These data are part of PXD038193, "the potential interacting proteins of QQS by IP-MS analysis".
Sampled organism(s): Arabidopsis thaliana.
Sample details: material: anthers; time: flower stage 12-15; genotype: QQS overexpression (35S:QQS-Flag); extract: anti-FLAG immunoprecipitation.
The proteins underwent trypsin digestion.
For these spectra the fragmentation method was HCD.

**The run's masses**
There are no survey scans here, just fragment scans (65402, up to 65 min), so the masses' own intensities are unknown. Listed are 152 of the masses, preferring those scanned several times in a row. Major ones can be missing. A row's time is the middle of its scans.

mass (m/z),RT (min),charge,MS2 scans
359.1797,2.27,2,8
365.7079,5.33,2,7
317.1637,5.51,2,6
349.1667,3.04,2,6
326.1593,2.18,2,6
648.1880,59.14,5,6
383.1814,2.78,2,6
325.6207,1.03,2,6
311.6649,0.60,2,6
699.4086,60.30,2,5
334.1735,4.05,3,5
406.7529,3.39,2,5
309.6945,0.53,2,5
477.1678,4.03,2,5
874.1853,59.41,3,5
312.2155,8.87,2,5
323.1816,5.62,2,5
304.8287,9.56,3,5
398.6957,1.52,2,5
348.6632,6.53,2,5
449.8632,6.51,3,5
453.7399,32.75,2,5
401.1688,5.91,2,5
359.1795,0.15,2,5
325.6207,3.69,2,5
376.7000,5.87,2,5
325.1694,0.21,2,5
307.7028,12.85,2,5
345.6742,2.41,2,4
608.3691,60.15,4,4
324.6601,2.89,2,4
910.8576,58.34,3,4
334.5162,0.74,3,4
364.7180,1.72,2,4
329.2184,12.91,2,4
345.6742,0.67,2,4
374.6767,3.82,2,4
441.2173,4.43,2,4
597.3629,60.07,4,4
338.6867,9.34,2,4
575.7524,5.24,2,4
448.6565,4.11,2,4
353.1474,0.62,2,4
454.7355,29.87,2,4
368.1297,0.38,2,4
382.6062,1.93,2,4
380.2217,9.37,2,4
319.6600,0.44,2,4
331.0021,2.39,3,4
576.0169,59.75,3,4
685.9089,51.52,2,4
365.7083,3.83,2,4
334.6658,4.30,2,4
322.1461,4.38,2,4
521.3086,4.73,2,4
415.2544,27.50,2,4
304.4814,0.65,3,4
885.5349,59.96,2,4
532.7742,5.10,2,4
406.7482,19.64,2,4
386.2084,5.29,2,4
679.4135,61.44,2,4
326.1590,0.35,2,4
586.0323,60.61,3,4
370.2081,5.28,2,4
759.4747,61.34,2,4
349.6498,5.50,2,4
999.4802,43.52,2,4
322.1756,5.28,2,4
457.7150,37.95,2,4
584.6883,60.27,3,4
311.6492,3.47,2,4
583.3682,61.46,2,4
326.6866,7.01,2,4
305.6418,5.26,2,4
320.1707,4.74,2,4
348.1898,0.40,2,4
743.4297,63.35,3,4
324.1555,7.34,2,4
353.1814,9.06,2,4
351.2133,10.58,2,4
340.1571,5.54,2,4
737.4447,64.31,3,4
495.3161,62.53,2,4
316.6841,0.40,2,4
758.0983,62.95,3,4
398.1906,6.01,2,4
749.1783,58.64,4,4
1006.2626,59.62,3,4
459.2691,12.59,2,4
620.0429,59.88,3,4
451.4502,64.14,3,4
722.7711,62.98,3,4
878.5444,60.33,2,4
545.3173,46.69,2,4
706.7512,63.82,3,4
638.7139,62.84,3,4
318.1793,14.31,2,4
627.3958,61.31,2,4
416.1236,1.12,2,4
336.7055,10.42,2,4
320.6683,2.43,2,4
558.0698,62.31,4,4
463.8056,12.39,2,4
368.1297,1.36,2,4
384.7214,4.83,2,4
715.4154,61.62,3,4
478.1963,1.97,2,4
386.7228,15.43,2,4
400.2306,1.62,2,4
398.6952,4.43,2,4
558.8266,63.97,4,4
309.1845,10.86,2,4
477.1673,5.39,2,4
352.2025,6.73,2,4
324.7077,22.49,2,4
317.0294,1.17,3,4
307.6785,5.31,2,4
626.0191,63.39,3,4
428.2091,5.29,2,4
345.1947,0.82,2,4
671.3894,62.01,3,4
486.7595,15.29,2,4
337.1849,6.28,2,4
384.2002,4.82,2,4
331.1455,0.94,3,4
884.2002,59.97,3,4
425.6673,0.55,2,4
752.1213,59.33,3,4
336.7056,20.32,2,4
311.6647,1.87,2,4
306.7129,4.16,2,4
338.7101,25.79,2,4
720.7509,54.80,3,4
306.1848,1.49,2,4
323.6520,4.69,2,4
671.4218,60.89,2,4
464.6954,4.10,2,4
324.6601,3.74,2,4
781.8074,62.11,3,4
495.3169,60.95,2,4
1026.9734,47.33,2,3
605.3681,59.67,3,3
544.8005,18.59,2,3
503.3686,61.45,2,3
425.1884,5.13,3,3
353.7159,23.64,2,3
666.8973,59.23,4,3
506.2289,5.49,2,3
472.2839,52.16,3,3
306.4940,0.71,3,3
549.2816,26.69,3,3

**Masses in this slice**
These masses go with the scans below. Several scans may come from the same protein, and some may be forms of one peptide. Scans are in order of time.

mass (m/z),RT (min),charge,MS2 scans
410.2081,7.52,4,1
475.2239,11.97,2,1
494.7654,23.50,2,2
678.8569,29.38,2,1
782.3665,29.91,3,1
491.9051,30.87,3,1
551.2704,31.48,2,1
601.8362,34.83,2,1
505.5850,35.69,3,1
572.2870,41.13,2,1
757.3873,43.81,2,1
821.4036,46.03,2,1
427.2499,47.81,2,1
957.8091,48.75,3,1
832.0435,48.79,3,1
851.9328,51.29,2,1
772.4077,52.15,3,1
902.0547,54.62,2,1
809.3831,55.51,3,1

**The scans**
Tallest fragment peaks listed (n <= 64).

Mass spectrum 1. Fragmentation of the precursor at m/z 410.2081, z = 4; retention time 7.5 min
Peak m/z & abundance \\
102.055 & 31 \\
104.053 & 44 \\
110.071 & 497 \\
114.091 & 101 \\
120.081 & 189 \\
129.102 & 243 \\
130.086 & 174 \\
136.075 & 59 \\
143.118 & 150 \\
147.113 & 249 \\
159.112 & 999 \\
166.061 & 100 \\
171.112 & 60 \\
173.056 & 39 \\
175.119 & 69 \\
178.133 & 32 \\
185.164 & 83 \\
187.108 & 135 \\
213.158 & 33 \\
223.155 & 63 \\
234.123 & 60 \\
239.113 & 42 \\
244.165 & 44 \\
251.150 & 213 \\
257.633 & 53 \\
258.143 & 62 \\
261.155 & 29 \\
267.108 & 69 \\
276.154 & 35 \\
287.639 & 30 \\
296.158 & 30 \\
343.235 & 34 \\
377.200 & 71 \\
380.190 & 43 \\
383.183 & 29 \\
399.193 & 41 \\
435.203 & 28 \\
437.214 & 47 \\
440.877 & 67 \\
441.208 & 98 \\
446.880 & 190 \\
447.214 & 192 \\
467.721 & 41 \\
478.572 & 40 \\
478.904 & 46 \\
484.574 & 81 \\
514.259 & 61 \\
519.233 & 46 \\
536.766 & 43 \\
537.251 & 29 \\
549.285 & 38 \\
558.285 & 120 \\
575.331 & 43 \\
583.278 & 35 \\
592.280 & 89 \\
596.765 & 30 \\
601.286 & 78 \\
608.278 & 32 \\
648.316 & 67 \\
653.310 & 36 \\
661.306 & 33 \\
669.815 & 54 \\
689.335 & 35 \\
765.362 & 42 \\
Peak labels: y_1+ +K at 147.113; y_2+ +E at 276.154; y_3+ +T at 377.200; y_4+ +H at 514.259; y_4++ at 257.633; y_6+ +NH at 765.362; y_6++ at 383.183; y_9++ +GLH at 536.766; y_10++ +E at 601.286; y_11++ +H at 669.815; y_11+++ at 446.880; y_12+++ +L at 484.574; b_2+ +SV at 187.108; y_1-H2O+ at 129.102; y_1-NH3+ at 130.086; y_2-H2O+ at 258.143; y_10-H2O++ at 592.280; y_11-NH3++ at 661.306; a_2+ at 159.112; int. GL-CO at 143.118; int. GL at 171.112; int. VL-CO at 185.164; int. VL at 213.158; int. LH-CO at 223.155; int. HT at 239.113; int. LH at 251.150; int. HE at 267.108; int. LHE at 380.190; int. LHEG at 437.214; immonium E at 102.055; immonium H at 110.071; y_11+++ isotope at 447.214
Rank 1: SVLHEGLHNHHTEK, 99%

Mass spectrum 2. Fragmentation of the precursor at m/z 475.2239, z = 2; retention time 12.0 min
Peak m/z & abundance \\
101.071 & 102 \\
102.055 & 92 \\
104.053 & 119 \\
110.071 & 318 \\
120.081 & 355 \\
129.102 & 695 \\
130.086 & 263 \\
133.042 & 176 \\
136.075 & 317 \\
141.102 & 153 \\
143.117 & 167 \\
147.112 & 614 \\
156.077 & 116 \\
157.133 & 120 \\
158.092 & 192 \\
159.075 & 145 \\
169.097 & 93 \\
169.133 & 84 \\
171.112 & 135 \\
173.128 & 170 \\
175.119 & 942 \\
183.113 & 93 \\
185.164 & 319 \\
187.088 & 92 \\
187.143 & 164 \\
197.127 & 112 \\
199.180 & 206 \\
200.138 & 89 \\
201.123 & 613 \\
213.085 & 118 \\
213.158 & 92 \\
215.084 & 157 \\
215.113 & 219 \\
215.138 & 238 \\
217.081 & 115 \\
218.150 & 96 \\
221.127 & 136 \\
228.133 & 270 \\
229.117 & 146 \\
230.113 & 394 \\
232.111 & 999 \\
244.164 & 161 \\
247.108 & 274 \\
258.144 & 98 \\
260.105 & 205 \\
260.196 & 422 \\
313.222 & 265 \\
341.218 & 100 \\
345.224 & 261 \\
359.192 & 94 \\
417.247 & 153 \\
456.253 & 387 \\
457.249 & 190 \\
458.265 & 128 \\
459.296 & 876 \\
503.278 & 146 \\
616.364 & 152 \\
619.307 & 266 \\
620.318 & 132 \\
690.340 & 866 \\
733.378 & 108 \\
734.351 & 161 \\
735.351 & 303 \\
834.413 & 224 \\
Peak labels: y_1+ +R at 175.119; y_3+ +LE at 417.247; y_5+ +SD at 619.307; y_6+ +A at 690.340; b_2+ +C(cam)V at 260.105; y_1-NH3+ at 158.092; a_1+ at 133.042; a_2+ at 232.111; int. VAS at 258.144; immonium E at 102.055
Rank 1: C(cam)VASDLER, 98%
Protein: DENN domain and WD repeat-containing protein SCD1 (SCD1, Q8RXA7)

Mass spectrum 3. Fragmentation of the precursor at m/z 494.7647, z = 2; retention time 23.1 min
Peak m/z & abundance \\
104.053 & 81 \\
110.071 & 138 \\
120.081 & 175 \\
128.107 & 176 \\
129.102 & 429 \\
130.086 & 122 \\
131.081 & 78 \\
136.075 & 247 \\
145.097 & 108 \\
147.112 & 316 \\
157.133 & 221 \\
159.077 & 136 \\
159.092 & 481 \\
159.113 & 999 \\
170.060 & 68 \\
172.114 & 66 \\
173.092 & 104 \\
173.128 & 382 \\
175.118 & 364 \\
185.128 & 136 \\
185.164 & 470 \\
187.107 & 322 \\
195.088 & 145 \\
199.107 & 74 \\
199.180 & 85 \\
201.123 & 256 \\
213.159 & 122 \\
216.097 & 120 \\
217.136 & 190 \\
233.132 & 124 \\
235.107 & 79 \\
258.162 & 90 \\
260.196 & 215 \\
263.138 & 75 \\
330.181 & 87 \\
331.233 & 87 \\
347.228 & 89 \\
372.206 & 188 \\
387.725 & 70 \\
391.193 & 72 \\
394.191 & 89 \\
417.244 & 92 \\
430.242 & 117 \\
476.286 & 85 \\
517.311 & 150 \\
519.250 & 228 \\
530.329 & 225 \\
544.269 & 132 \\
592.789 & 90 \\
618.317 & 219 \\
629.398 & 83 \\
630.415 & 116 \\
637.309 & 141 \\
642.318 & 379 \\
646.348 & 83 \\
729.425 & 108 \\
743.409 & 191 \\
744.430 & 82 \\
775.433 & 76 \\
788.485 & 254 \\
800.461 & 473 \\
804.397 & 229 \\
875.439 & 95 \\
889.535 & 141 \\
Peak labels: y_1+ +R at 175.118; y_3+ +TD at 391.193; y_4+ +Q at 519.250; y_5+ +V at 618.317; y_6+ +W at 804.397; y_7+ +A at 875.439; b_2+ +LA at 185.128; y_6-NH3++ at 394.191; a_2+ at 157.133; immonium W at 159.092
Rank 1: LAWVQTDR, 99%
Protein: 2-Cys peroxiredoxin BAS1, chloroplastic (BAS1, Q96291) (or a close relative)

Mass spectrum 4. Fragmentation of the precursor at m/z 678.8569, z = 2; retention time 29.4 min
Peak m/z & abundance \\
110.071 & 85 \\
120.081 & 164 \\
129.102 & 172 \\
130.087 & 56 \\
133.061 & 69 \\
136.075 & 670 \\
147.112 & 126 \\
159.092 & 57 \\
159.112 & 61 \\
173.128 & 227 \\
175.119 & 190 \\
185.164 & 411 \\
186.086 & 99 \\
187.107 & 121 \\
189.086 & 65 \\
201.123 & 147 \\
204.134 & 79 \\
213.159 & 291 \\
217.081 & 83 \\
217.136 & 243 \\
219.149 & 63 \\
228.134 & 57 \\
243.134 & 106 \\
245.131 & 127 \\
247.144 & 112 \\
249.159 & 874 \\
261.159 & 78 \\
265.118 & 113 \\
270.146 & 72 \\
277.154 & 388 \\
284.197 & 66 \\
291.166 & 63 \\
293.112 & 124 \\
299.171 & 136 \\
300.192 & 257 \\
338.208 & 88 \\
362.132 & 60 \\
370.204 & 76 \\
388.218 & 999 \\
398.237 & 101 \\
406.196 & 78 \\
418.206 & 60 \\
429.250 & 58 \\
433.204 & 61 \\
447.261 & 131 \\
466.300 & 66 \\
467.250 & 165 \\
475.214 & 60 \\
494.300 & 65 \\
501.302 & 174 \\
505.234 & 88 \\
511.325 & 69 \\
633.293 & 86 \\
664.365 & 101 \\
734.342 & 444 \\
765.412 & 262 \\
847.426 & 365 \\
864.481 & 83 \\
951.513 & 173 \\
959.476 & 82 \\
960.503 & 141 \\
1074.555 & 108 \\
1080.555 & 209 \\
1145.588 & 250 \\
Peak labels: y_1+ +K at 147.112; y_2+ +G at 204.134; y_3+ +S at 291.166; y_4+ +P at 388.218; y_5+ +L at 501.302; y_6+ +Y at 664.365; y_7+ +T at 765.412; y_8+ +V at 864.481; y_9+ +S at 951.513; y_10+ +E at 1080.555; b_2+ +IY at 277.154; b_3+ +E at 406.196; y_1-H2O+ at 129.102; y_1-NH3+ at 130.087; y_2-NH3+ at 187.107; y_4-H2O+ at 370.204; y_9-H2O++ at 467.250; b_4-H2O+ at 475.214; a_2+ at 249.159; int. VT-CO at 173.128; int. ES-CO at 189.086; int. VT at 201.123; int. ES at 217.081; int. TY at 265.118; int. YE at 293.112; immonium Y at 136.075
Rank 1: IYESVTYLPSGK, 99%
Protein: Vacuolar sorting protein 39 (VPS39, Q8L5Y0)

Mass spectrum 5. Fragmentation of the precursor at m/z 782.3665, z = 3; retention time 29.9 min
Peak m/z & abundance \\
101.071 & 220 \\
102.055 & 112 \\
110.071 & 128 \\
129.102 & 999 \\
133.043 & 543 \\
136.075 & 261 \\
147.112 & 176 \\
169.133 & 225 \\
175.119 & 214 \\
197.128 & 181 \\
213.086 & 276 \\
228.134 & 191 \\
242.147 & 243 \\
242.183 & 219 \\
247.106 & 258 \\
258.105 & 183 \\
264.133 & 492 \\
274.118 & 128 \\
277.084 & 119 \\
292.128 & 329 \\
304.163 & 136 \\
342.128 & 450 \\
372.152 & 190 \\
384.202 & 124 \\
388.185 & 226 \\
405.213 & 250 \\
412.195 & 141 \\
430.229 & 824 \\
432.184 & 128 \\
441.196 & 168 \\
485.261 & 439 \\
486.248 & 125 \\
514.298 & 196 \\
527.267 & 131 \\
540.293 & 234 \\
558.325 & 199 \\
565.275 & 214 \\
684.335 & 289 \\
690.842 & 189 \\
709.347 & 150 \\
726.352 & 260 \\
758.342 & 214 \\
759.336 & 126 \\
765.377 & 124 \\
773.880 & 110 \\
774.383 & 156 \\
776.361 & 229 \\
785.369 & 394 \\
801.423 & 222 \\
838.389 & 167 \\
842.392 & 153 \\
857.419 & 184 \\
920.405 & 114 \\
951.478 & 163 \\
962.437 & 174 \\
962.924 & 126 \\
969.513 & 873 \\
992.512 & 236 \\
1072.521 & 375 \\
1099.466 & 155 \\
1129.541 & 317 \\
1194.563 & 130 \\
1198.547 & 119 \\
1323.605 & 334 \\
Peak labels: y_1+ +K at 147.112; y_4+ +PGE at 430.229; y_5+ +K at 558.325; y_7+ +GW at 801.423; y_9+ +PA at 969.513; y_9++ at 485.261; y_10+ +C(cam) at 1129.541; y_10++ at 565.275; y_14++ at 785.369; y_15++ +N at 842.392; b_2+ +QY at 292.128; b_3+ +I at 405.213; b_6+ +QEN at 776.361; y_1-H2O+ at 129.102; y_17-NH3++ at 962.437; b_2-H2O+ at 274.118; b_3-NH3+ at 388.185; b_6-H2O+ at 758.342; b_6-NH3+ at 759.336; b_9-H2O+ at 1099.466; a_1+ at 101.071; a_2+ at 264.133; int. PD at 213.086; int. IQ at 242.147; int. QE at 258.105; int. PDE at 342.128; int. QEN at 372.152; int. PAGW at 412.195; int. PDEV at 441.196; int. PAGWK at 540.293; immonium E at 102.055; immonium C(cam) at 133.043; immonium Y at 136.075
Rank 1: QYIQENPDEVC(cam)PAGWKPGEK, 99%
Protein: 2-Cys peroxiredoxin BAS1, chloroplastic (BAS1, Q96291)

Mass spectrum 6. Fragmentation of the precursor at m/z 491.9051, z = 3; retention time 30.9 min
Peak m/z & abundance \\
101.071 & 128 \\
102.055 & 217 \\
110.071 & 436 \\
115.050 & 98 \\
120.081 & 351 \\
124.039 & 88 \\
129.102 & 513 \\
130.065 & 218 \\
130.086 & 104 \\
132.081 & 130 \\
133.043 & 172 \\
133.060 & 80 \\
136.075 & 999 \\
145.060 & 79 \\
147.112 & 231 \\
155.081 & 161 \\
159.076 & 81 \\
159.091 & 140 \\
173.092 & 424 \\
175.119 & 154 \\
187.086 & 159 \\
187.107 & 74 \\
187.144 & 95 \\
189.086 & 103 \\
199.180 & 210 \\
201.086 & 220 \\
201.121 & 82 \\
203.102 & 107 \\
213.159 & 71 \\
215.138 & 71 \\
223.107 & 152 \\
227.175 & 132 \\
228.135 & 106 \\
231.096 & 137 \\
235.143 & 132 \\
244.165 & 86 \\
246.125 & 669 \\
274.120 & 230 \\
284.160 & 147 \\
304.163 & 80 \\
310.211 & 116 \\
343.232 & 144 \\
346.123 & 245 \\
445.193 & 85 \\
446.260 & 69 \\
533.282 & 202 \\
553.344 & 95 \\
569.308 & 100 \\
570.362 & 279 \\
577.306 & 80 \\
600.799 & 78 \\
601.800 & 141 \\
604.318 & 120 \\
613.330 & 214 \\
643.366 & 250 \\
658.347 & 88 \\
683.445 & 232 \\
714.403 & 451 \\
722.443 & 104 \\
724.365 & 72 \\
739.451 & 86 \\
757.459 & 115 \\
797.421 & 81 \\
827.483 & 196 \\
Peak labels: y_1+ +R at 175.119; y_4+ +PNF at 533.282; y_5+ +A at 604.318; y_10++ at 600.799; b_2+ +C(cam)I at 274.120; a_1+ at 133.043; a_2+ at 246.125; immonium H at 110.071; immonium F at 120.081
Rank 1: C(cam)IC(cam)LVSHAPNFR, 90%
Protein: DENN domain and WD repeat-containing protein SCD1 (SCD1, Q8RXA7)

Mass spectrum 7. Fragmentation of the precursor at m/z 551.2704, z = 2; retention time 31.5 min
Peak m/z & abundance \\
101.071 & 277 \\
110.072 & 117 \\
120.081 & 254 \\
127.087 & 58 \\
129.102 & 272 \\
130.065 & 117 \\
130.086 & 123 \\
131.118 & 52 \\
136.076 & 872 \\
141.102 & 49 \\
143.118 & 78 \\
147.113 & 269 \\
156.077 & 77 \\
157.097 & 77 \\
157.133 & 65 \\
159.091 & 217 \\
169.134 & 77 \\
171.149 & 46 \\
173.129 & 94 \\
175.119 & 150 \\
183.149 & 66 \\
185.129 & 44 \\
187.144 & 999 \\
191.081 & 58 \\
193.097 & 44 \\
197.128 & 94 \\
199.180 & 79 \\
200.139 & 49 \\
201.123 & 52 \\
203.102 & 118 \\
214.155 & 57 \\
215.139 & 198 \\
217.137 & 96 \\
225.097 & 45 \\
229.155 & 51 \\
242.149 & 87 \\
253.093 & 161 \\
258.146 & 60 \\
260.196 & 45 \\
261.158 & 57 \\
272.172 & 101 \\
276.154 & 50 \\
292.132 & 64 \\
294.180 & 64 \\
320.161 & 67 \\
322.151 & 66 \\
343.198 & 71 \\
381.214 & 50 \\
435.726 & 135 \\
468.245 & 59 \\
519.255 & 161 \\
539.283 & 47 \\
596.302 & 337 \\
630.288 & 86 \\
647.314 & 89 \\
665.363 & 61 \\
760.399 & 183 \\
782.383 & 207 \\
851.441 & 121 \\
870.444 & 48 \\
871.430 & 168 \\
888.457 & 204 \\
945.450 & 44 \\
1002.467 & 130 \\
Peak labels: y_1+ +K at 147.113; y_2+ +F at 294.180; y_3+ +S at 381.214; y_4+ +S at 468.245; y_5+ +A at 539.283; y_6+ +G at 596.302; y_7+ +W at 782.383; y_8+ +Y at 945.450; y_9+ +G at 1002.467; b_2+ +VG at 157.097; b_3+ +Y at 320.161; y_1-NH3+ at 130.086; a_2+ at 129.102; immonium F at 120.081; immonium Y at 136.076; immonium W at 159.091
Rank 1: VGYWGASSFK, 99%
Protein: DENN domain and WD repeat-containing protein SCD1 (SCD1, Q8RXA7)

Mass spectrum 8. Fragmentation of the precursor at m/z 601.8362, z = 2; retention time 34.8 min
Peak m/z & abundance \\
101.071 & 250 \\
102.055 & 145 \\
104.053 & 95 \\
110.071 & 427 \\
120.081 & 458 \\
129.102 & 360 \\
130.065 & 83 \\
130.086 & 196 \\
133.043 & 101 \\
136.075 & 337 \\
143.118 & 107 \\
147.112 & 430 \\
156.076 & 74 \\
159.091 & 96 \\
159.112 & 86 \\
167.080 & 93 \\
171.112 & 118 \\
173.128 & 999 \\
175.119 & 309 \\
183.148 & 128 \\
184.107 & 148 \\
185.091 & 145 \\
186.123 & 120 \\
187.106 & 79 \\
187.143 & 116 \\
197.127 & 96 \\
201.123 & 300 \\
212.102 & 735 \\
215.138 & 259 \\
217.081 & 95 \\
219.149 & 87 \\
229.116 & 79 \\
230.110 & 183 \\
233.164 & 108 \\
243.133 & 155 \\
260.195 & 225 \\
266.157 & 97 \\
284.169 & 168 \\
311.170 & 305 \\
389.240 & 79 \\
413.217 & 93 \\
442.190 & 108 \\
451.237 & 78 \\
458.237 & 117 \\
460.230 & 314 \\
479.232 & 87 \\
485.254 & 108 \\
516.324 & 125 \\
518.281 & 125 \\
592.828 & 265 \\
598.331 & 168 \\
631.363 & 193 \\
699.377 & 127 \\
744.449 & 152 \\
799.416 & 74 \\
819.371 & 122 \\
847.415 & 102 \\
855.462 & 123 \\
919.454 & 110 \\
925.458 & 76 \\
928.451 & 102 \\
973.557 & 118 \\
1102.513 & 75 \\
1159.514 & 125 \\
Peak labels: y_1+ +K at 147.112; y_2+ +L at 260.195; y_3+ +E at 389.240; y_4+ +E at 518.281; y_5+ +L at 631.363; y_6+ +L at 744.449; y_8+ +TQ at 973.557; b_2+ +QT at 230.110; y_1-H2O+ at 129.102; y_1-NH3+ at 130.086; b_2-H2O+ at 212.102; b_4-NH3+ at 442.190; b_8-H2O+ at 925.458; a_1+ at 101.071; p-H2O++ at 592.828; immonium E at 102.055
Rank 1: QTTQLLEELK, 99%
Protein: DENN domain and WD repeat-containing protein SCD1 (SCD1, Q8RXA7)

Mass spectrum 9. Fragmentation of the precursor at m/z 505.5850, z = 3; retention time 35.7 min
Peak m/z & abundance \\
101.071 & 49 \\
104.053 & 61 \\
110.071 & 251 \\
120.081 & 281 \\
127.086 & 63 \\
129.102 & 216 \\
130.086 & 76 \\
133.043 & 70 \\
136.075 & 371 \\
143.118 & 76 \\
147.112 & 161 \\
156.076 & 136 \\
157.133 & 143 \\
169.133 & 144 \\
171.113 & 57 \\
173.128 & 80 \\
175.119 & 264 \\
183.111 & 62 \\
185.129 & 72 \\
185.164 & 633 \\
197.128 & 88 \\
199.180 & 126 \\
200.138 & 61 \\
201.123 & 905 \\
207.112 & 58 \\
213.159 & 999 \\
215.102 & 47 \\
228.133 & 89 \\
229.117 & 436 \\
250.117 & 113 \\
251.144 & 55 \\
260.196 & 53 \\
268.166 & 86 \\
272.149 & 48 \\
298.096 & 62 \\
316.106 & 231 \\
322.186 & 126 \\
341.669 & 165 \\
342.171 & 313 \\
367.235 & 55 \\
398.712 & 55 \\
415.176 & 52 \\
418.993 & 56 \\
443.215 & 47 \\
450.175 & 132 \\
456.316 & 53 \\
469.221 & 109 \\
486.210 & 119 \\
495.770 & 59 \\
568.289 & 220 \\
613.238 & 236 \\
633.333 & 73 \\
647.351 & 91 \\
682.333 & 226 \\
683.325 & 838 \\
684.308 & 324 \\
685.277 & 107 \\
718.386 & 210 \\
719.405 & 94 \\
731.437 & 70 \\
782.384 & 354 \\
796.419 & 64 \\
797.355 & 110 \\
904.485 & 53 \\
Peak labels: y_1+ +R at 175.119; y_3+ +C(cam)D at 450.175; y_4+ +Y at 613.238; y_6+ +LA at 797.355; b_3+ +LHA at 322.186; b_6+ +PDL at 647.351; b_7+ +A at 718.386; immonium H at 110.071; immonium C(cam) at 133.043; immonium Y at 136.075
Rank 1: LHAPDLALAYC(cam)DR, 99%
Protein: Vacuolar sorting protein 39 (VPS39, Q8L5Y0)

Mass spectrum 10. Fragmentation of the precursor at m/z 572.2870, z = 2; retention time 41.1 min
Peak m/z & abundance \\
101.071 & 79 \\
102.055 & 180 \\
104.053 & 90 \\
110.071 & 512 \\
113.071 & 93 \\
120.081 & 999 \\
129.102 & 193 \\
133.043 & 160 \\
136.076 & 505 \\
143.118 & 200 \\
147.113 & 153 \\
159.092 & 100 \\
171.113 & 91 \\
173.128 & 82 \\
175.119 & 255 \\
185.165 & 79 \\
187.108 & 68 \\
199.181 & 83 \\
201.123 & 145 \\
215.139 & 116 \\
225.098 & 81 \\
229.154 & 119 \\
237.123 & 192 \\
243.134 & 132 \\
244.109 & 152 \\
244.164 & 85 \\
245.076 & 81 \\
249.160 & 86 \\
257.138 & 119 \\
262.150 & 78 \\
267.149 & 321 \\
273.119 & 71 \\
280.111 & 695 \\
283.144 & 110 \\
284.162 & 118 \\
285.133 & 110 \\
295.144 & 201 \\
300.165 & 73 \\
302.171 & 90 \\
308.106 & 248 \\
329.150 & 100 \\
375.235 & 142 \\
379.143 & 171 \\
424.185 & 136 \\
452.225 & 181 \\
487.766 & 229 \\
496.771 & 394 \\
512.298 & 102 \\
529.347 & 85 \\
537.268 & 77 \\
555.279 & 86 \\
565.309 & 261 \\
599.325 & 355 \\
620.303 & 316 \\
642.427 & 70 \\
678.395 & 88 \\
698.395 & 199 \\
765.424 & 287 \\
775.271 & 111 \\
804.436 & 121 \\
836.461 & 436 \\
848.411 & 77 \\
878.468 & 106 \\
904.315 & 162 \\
Peak labels: y_1+ +R at 175.119; y_4+ +GGY at 452.225; y_5+ +L at 565.309; y_6+ +I at 678.395; y_7+ +S at 765.424; y_8+ +A at 836.461; b_2+ +C(cam)F at 308.106; b_3+ +A at 379.143; a_1+ at 133.043; a_2+ at 280.111; immonium F at 120.081; immonium Y at 136.076
Rank 1: C(cam)FASILGGYR, 99%
Protein: DENN domain and WD repeat-containing protein SCD1 (SCD1, Q8RXA7)

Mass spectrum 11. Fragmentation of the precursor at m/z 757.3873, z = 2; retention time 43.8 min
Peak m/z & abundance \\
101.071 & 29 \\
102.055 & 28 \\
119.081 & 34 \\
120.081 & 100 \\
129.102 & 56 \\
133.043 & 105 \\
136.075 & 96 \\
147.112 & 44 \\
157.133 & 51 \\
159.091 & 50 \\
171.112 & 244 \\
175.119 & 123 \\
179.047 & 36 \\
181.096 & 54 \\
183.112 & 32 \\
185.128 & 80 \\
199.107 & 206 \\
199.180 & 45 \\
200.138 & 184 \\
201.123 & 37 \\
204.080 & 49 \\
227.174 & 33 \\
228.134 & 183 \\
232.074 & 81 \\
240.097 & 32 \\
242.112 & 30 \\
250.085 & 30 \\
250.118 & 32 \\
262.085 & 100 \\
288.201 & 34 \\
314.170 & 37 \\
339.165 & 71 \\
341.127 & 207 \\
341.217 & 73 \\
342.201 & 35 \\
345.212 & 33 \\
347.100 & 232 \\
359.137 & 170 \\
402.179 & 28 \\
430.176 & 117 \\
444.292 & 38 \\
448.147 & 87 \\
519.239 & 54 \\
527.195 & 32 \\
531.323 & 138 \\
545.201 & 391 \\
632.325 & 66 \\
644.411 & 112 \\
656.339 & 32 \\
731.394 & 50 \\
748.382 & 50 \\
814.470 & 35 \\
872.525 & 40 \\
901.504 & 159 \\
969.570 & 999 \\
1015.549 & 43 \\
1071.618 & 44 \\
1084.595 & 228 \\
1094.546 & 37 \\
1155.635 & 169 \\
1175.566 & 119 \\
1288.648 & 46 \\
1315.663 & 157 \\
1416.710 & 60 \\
Peak labels: y_1+ +R at 175.119; y_2+ +I at 288.201; y_4+ +GV at 444.292; y_5+ +S at 531.323; y_6+ +L at 644.411; y_8+ +DL at 872.525; y_9+ +P at 969.570; y_10+ +D at 1084.595; y_11+ +A at 1155.635; y_12+ +C(cam) at 1315.663; y_13+ +T at 1416.710; b_2+ +PT at 199.107; b_3+ +C(cam) at 359.137; b_4+ +A at 430.176; b_5+ +D at 545.201; b_2-H2O+ at 181.096; b_3-H2O+ at 341.127; b_5-H2O+ at 527.195; a_2+ at 171.112; a_4+ at 402.179; p-H2O++ at 748.382; int. LS-H2O at 183.112; int. LL-CO at 199.180; int. LS at 201.123; int. C(cam)A-CO at 204.080; int. LL at 227.174; int. C(cam)A at 232.074; int. TC(cam) at 262.085; int. DLL at 342.201; int. C(cam)AD at 347.100; int. TC(cam)AD at 448.147; immonium C(cam) at 133.043
Rank 1: PTC(cam)ADPDLLSGVIR, 99%
Protein: Beta-D-xylosidase 4 (BXL4, Q9FLG1) (or a close relative)

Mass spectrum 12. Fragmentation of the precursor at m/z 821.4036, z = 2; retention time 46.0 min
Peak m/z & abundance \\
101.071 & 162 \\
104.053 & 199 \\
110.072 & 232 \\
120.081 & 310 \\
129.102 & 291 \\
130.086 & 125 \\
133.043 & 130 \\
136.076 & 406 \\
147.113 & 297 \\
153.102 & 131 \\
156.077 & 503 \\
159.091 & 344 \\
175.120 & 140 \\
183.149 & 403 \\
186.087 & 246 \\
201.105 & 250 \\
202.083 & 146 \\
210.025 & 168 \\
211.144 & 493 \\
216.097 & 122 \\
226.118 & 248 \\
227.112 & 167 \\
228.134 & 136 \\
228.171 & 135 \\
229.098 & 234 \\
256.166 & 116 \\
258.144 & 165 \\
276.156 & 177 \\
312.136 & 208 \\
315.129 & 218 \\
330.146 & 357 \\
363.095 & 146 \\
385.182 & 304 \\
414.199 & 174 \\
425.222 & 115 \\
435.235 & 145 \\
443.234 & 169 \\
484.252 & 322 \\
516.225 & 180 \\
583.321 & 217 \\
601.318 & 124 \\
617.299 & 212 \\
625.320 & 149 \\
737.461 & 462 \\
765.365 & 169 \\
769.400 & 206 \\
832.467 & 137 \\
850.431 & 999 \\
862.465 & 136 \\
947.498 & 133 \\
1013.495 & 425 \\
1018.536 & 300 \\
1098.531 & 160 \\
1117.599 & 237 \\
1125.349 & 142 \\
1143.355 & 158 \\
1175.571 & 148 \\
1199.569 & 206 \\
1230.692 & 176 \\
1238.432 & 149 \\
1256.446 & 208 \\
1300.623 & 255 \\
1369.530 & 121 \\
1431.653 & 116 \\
Peak labels: y_1+ +K at 147.113; y_2+ +E at 276.156; y_5+ +SYV at 625.320; y_7+ +PQ at 850.431; y_8+ +Y at 1013.495; y_9+ +W at 1199.569; y_10+ +T at 1300.623; y_11+ +M at 1431.653; b_2+ +LP at 211.144; b_4+ +MT at 443.234; y_1-H2O+ at 129.102; y_1-NH3+ at 130.086; y_2-H2O+ at 258.144; b_4-H2O+ at 425.222; a_2+ at 183.149; int. PMT-H2O at 312.136; int. PMT at 330.146; int. PMTW at 516.225; immonium Q at 101.071; immonium M at 104.053; immonium Y at 136.076; immonium W at 159.091
Rank 1: LPMTWYPQSYVEK, 99%
Protein: Beta-D-xylosidase 4 (BXL4, Q9FLG1) (or a close relative)

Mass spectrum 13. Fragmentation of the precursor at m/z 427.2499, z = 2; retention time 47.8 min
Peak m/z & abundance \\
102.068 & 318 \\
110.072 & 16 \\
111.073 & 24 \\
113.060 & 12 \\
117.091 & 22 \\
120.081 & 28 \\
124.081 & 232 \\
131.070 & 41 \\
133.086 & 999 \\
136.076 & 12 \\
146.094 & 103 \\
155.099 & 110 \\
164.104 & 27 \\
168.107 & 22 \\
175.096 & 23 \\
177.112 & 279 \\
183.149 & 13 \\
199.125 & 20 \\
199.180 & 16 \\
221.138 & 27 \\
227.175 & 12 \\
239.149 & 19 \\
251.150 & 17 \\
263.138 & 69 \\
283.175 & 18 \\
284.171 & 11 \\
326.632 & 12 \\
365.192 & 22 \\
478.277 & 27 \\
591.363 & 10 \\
Peak labels: y_2+ +PF at 263.138; b_2+ +LH at 251.150; b_3+ +N at 365.192; b_4+ +L at 478.277; b_5+ +L at 591.363; immonium H at 110.072; immonium F at 120.081
Rank 1: LHNLLPF, 55%
Protein: Vacuolar sorting protein 39 (VPS39, Q8L5Y0), if the peptide is right

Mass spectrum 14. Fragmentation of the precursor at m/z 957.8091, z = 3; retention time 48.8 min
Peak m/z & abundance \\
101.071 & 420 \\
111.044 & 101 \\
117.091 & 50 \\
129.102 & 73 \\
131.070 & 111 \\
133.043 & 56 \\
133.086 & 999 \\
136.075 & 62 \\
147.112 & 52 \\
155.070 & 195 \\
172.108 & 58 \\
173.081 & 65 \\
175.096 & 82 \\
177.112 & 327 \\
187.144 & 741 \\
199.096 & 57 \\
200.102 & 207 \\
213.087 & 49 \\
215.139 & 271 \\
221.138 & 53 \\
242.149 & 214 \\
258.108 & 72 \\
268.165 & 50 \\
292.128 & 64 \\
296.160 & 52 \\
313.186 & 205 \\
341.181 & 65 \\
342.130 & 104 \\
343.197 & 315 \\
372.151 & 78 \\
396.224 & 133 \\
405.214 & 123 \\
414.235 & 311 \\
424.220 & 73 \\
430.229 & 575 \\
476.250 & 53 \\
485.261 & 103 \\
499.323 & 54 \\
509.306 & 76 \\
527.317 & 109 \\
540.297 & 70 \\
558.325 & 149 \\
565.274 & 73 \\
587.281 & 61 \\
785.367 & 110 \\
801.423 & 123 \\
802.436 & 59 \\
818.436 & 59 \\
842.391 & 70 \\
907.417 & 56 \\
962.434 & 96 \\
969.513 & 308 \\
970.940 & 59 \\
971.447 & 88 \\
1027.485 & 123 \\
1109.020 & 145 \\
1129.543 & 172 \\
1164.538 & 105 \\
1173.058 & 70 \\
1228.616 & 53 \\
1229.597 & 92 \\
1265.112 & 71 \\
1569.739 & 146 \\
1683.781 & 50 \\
Compared with scan 5, the neutral mass is about 526.33 Da heavier. Shared peaks include scan 5's y_5+, y_7+, y_9+, y_9++, y_10+, y_10++, y_14++ and y_15++.
Peak labels: y_1+ +K at 147.112; y_4+ +PGE at 430.229; y_5+ +K at 558.325; y_7+ +GW at 801.423; y_9+ +PA at 969.513; y_9++ at 485.261; y_10+ +C(cam) at 1129.543; y_10++ at 565.274; y_11+ +V at 1228.616; y_14+ +PDE at 1569.739; y_14++ at 785.367; y_15+ +N at 1683.781; y_15++ at 842.391; y_17++ +QE at 970.940; y_18++ +I at 1027.485; y_19++ +Y at 1109.020; y_20++ +Q at 1173.058; y_21++ +L at 1229.597; y_22++ +A at 1265.112; b_2+ +TL at 215.139; b_3+ +Q at 343.197; b_4+ +A at 414.235; b_5+ +L at 527.317; b_7+ +QY at 818.436; y_1-H2O+ at 129.102; y_9-H2O++ at 476.250; y_17-NH3++ at 962.434; y_20-NH3++ at 1164.538; b_4-H2O+ at 396.224; b_5-H2O+ at 509.306; a_2+ at 187.144; a_5+ at 499.323; int. QA-CO at 172.108; int. QA at 200.102; int. PD at 213.087; int. LQ at 242.149; int. QE at 258.108; int. QY at 292.128; int. LQA at 313.186; int. PDE at 342.130; int. QEN at 372.151; int. LQY at 405.214; immonium Q at 101.071; immonium C(cam) at 133.043; immonium Y at 136.075; y_17++ isotope at 971.447
Rank 1: TLQALQYIQENPDEVC(cam)PAGWKPGEK, 99%
Protein: 2-Cys peroxiredoxin BAS1, chloroplastic (BAS1, Q96291)

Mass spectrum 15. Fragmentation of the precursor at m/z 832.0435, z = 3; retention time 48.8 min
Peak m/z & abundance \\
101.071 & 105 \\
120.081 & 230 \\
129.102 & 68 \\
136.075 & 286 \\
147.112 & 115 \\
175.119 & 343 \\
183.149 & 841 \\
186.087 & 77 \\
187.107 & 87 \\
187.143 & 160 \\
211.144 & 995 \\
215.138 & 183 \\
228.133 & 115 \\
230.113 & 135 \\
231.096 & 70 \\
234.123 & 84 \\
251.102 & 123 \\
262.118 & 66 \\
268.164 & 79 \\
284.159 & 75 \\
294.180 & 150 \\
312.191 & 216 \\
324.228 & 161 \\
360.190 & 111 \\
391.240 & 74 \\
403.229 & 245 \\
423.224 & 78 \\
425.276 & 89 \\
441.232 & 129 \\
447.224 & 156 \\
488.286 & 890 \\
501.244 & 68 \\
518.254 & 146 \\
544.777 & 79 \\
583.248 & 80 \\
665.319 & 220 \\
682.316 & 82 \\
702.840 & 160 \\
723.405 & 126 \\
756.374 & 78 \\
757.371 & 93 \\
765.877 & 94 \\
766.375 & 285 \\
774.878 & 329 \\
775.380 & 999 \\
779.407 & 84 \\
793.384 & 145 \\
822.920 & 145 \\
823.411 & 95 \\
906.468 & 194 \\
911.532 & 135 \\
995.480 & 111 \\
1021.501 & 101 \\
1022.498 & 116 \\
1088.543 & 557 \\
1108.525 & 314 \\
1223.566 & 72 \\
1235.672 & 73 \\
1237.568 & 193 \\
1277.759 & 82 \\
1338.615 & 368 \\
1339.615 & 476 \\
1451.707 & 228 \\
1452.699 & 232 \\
Peak labels: y_1+ +K at 147.112; y_2+ +F at 294.180; y_4+ +PP at 488.286; y_6+ +YQ at 779.407; y_8+ +DT at 995.480; b_2+ +YS at 251.102; b_5+ +FNA at 583.248; b_6+ +V at 682.316; y_1-H2O+ at 129.102; immonium Q at 101.071; immonium F at 120.081; immonium Y at 136.075
Rank 1: YSFNAVVTQQDMDDTYQPPFK, 90%
Protein: Beta-D-xylosidase 4 (BXL4, Q9FLG1)
Looks chimeric with: IPLTESDLQFDLDR [z=2] - y_1+ at 175.119; b_2+ at 211.144; b_3+ at 324.228; y_3+ at 403.229; b_4+ at 425.276; y_4+ at 518.254; y_5+ at 665.319; b_7+ at 756.374; y_6+ at 793.384; y_7+ at 906.468; y_9+ at 1108.525; y_10+ at 1237.568; y_11+ at 1338.615; y_12+ at 1451.707

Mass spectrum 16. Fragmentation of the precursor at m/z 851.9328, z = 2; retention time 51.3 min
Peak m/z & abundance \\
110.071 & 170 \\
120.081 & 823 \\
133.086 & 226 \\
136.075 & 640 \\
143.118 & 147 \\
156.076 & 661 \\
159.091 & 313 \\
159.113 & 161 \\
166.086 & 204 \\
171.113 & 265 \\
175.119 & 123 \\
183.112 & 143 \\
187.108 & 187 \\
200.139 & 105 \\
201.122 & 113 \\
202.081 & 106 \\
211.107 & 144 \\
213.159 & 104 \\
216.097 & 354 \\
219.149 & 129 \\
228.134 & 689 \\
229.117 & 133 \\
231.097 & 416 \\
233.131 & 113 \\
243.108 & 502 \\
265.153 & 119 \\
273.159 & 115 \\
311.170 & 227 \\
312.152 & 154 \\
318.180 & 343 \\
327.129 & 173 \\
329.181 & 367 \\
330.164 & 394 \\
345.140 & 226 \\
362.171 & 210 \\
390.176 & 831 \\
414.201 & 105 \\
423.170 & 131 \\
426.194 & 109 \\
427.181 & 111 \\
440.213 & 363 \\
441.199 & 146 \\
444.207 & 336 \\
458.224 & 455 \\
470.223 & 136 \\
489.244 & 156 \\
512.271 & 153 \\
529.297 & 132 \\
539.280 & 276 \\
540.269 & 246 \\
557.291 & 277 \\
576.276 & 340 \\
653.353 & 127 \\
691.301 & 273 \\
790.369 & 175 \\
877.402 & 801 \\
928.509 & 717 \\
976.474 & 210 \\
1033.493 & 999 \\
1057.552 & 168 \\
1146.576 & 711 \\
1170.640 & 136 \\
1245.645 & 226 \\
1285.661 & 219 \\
Peak labels: y_1+ +H at 156.076; y_2+ +S at 243.108; y_3+ +F at 390.176; y_4+ +V at 489.244; y_5+ +S at 576.276; y_6+ +D at 691.301; y_7+ +V at 790.369; y_8+ +S at 877.402; y_9+ +V at 976.474; y_10+ +G at 1033.493; y_11+ +L at 1146.576; y_12+ +V at 1245.645; b_2+ +LN at 228.134; b_3+ +T at 329.181; b_4+ +E at 458.224; b_5+ +V at 557.291; b_2-NH3+ at 211.107; b_3-H2O+ at 311.170; b_3-NH3+ at 312.152; b_4-H2O+ at 440.213; b_4-NH3+ at 441.199; b_5-H2O+ at 539.280; b_5-NH3+ at 540.269; b_6-NH3+ at 653.353; a_2+ at 200.139; a_5+ at 529.297; int. LG-CO at 143.118; int. VS-CO at 159.113; int. LG at 171.113; int. VS at 187.108; int. EV-CO at 201.122; int. VL at 213.159; int. NT at 216.097; int. EV at 229.117; int. TE at 231.097; int. NTE-H2O at 327.129; int. TEV at 330.164; int. NTE at 345.140; int. NTEV at 444.207; immonium H at 110.071; immonium F at 120.081
Rank 1: LNTEVLGVSVDSVFSH, 99%
Protein: 2-Cys peroxiredoxin BAS1, chloroplastic (BAS1, Q96291) (or a close relative)

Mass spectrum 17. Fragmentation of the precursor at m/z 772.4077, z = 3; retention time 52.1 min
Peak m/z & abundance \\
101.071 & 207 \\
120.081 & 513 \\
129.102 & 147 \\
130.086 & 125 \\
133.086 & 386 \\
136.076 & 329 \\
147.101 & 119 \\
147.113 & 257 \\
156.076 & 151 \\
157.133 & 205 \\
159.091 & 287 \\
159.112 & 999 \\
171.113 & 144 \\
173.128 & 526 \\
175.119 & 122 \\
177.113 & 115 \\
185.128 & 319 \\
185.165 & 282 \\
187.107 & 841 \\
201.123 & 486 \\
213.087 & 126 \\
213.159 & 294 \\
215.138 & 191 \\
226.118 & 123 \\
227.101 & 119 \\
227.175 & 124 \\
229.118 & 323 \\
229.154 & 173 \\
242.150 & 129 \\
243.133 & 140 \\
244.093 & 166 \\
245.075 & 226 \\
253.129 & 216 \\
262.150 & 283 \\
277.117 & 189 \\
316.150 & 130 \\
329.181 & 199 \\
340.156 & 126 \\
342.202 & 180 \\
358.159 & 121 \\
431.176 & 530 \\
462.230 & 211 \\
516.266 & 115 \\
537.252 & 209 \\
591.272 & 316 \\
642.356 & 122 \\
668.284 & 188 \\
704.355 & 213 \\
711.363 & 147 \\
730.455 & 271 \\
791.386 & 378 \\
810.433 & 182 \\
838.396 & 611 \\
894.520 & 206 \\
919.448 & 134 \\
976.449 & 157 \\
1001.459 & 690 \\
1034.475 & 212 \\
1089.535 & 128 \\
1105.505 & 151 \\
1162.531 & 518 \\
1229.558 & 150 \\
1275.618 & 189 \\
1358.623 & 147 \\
Peak labels: y_1+ +R at 175.119; y_2+ +S at 262.150; y_4+ +AE at 462.230; y_5+ +E at 591.272; y_6+ +I at 704.355; y_7+ +S at 791.386; y_8+ +Q at 919.448; y_9+ +D at 1034.475; y_10+ +A at 1105.505; y_11+ +G at 1162.531; y_12+ +I at 1275.618; b_2+ +LA at 185.128; b_8-H2O+ at 711.363; b_9-H2O+ at 810.433; a_2+ at 157.133; int. IGA at 242.150; int. GAD at 244.093; int. QSI at 329.181; immonium Q at 101.071
Rank 1: LAATADVSVLVIGADQSIEAESR, 99%
Protein: Beta-D-xylosidase 4 (BXL4, Q9FLG1)
Looks chimeric with: SVEDIYGLMC(cam)MVK [z=2] - y_1+ at 147.113; b_2+ at 187.107; b_3+ at 316.150; b_4+ at 431.176; y_4+ at 537.252; y_7+ at 838.396; y_8+ at 1001.459

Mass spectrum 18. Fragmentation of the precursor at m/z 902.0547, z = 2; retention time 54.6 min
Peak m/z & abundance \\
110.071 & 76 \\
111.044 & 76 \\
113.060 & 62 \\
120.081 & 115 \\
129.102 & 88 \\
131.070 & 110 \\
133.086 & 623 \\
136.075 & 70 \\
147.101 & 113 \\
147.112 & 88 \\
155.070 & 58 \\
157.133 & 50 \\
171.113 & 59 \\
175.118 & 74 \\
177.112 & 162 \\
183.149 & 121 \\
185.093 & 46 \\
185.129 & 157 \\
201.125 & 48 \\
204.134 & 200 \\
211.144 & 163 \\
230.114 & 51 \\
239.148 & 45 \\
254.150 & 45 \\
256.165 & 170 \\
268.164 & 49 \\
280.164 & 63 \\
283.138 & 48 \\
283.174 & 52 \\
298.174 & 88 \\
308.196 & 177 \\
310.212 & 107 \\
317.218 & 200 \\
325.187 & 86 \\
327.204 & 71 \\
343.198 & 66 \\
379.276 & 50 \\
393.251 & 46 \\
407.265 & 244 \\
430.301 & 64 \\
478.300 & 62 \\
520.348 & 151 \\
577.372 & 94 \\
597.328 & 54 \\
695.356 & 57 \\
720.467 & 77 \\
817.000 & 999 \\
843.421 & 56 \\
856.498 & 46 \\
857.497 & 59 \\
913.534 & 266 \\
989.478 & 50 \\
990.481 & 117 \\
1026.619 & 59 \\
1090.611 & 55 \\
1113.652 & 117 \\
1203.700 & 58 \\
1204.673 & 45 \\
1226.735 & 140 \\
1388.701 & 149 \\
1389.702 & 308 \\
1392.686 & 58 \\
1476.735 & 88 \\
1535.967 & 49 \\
Peak labels: y_1+ +K at 147.112; y_2+ +G at 204.134; y_3+ +L at 317.218; y_4+ +I at 430.301; y_9+ at 913.534; y_10+ +L at 1026.619; y_11+ +S at 1113.652; y_12+ +I at 1226.735; y_16++ at 817.000; b_2+ +VA at 171.113; b_3+ +P at 268.164; b_5+ +PL at 478.300; b_6+ +V at 577.372; y_1-H2O+ at 129.102; int. SLP-H2O at 280.164; int. SLP at 298.174; int. PPL at 308.196; int. PLV at 310.212; int. PPLV at 407.265; int. PPLVI at 520.348; int. PSGELI at 597.328
Rank 1: VAPPLVISLPSGELILGK, 99%
Protein: Vacuolar sorting protein 39 (VPS39, Q8L5Y0)

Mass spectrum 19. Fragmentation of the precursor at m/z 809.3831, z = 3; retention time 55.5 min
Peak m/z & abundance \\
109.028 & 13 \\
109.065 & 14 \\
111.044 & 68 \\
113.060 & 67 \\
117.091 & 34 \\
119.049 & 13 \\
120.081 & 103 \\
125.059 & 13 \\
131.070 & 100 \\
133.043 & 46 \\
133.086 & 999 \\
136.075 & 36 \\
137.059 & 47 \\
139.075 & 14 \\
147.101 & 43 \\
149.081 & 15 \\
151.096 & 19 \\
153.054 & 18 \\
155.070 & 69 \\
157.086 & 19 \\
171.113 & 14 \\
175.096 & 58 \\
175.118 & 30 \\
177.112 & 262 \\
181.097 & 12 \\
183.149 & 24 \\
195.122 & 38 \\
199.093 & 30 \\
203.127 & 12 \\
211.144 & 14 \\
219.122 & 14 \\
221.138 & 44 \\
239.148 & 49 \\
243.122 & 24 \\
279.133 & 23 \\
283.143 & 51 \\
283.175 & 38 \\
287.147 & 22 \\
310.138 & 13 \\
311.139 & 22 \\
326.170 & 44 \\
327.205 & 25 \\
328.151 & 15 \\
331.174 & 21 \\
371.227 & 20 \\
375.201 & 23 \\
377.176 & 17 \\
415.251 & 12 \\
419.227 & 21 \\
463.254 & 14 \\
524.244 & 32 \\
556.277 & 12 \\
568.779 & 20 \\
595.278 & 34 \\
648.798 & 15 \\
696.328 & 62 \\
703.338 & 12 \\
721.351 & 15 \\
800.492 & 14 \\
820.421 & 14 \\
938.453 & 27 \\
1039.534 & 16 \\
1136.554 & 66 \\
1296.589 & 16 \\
Peak labels: y_1+ +R at 175.118; y_3+ +SD at 377.176; y_4+ +F at 524.244; y_5+ +A at 595.278; y_6+ +T at 696.328; y_8+ +EI at 938.453; y_10+ +PT at 1136.554; y_10++ at 568.779; y_11+ +C(cam) at 1296.589; y_11++ at 648.798; b_2+ +FY at 311.139; a_2+ at 283.143; immonium F at 120.081; immonium C(cam) at 133.043; immonium Y at 136.075
Rank 1: FYPLDFTFVC(cam)PTEITAFSDR, 90%
Protein: 2-Cys peroxiredoxin BAS1, chloroplastic (BAS1, Q96291) (or a close relative)

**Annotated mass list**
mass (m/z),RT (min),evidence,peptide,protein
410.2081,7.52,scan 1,SVLHEGLHNHHTEK,-
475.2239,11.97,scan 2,C(cam)VASDLER,SCD1
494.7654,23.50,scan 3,LAWVQTDR,BAS1 (or a close relative)
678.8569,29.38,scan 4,IYESVTYLPSGK,VPS39
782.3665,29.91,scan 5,QYIQENPDEVC(cam)PAGWKPGEK,BAS1
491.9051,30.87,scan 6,C(cam)IC(cam)LVSHAPNFR,SCD1
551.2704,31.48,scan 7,VGYWGASSFK,SCD1
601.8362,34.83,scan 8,QTTQLLEELK,SCD1
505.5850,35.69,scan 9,LHAPDLALAYC(cam)DR,VPS39
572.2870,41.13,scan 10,C(cam)FASILGGYR,SCD1
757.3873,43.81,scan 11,PTC(cam)ADPDLLSGVIR,BXL4 (or a close relative)
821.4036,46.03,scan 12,LPMTWYPQSYVEK,BXL4 (or a close relative)
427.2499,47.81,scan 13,LHNLLPF (uncertain),"VPS39, if the peptide is right"
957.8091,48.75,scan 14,TLQALQYIQENPDEVC(cam)PAGWKPGEK,BAS1
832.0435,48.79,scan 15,YSFNAVVTQQDMDDTYQPPFK,BXL4
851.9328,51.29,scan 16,LNTEVLGVSVDSVFSH,BAS1 (or a close relative)
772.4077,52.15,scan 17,LAATADVSVLVIGADQSIEAESR,BXL4
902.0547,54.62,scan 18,VAPPLVISLPSGELILGK,VPS39
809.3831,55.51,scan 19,FYPLDFTFVC(cam)PTEITAFSDR,BAS1 (or a close relative)

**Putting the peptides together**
- Scans 2, 6, 7, 8 and 10: 5 peptides of DENN domain and WD repeat-containing protein SCD1 (SCD1, Q8RXA7). These scans cover residues 126-137, 376-385, 751-760, 927-936 and 1159-1166 of its 1187 residues.
- Scans 3, 5, 14, 16 and 19: 5 peptides of 2-Cys peroxiredoxin BAS1, chloroplastic (BAS1, Q96291). These scans cover residues 110-129, 136-159 and 226-250 of its 266 residues. 3 of the peptides could also come from a close relative.
- Scans 4, 9 and 18: 3 peptides of Vacuolar sorting protein 39 (VPS39, Q8L5Y0). These scans cover residues 192-209 and 750-774 of its 1000 residues. Scan 13 may belong here too.
- Scans 11, 12, 15 and 17: 4 peptides of Beta-D-xylosidase 4 (BXL4, Q9FLG1). These scans cover residues 241-261, 283-296, 492-514 and 592-604 of its 784 residues. 2 of the peptides could also come from a close relative.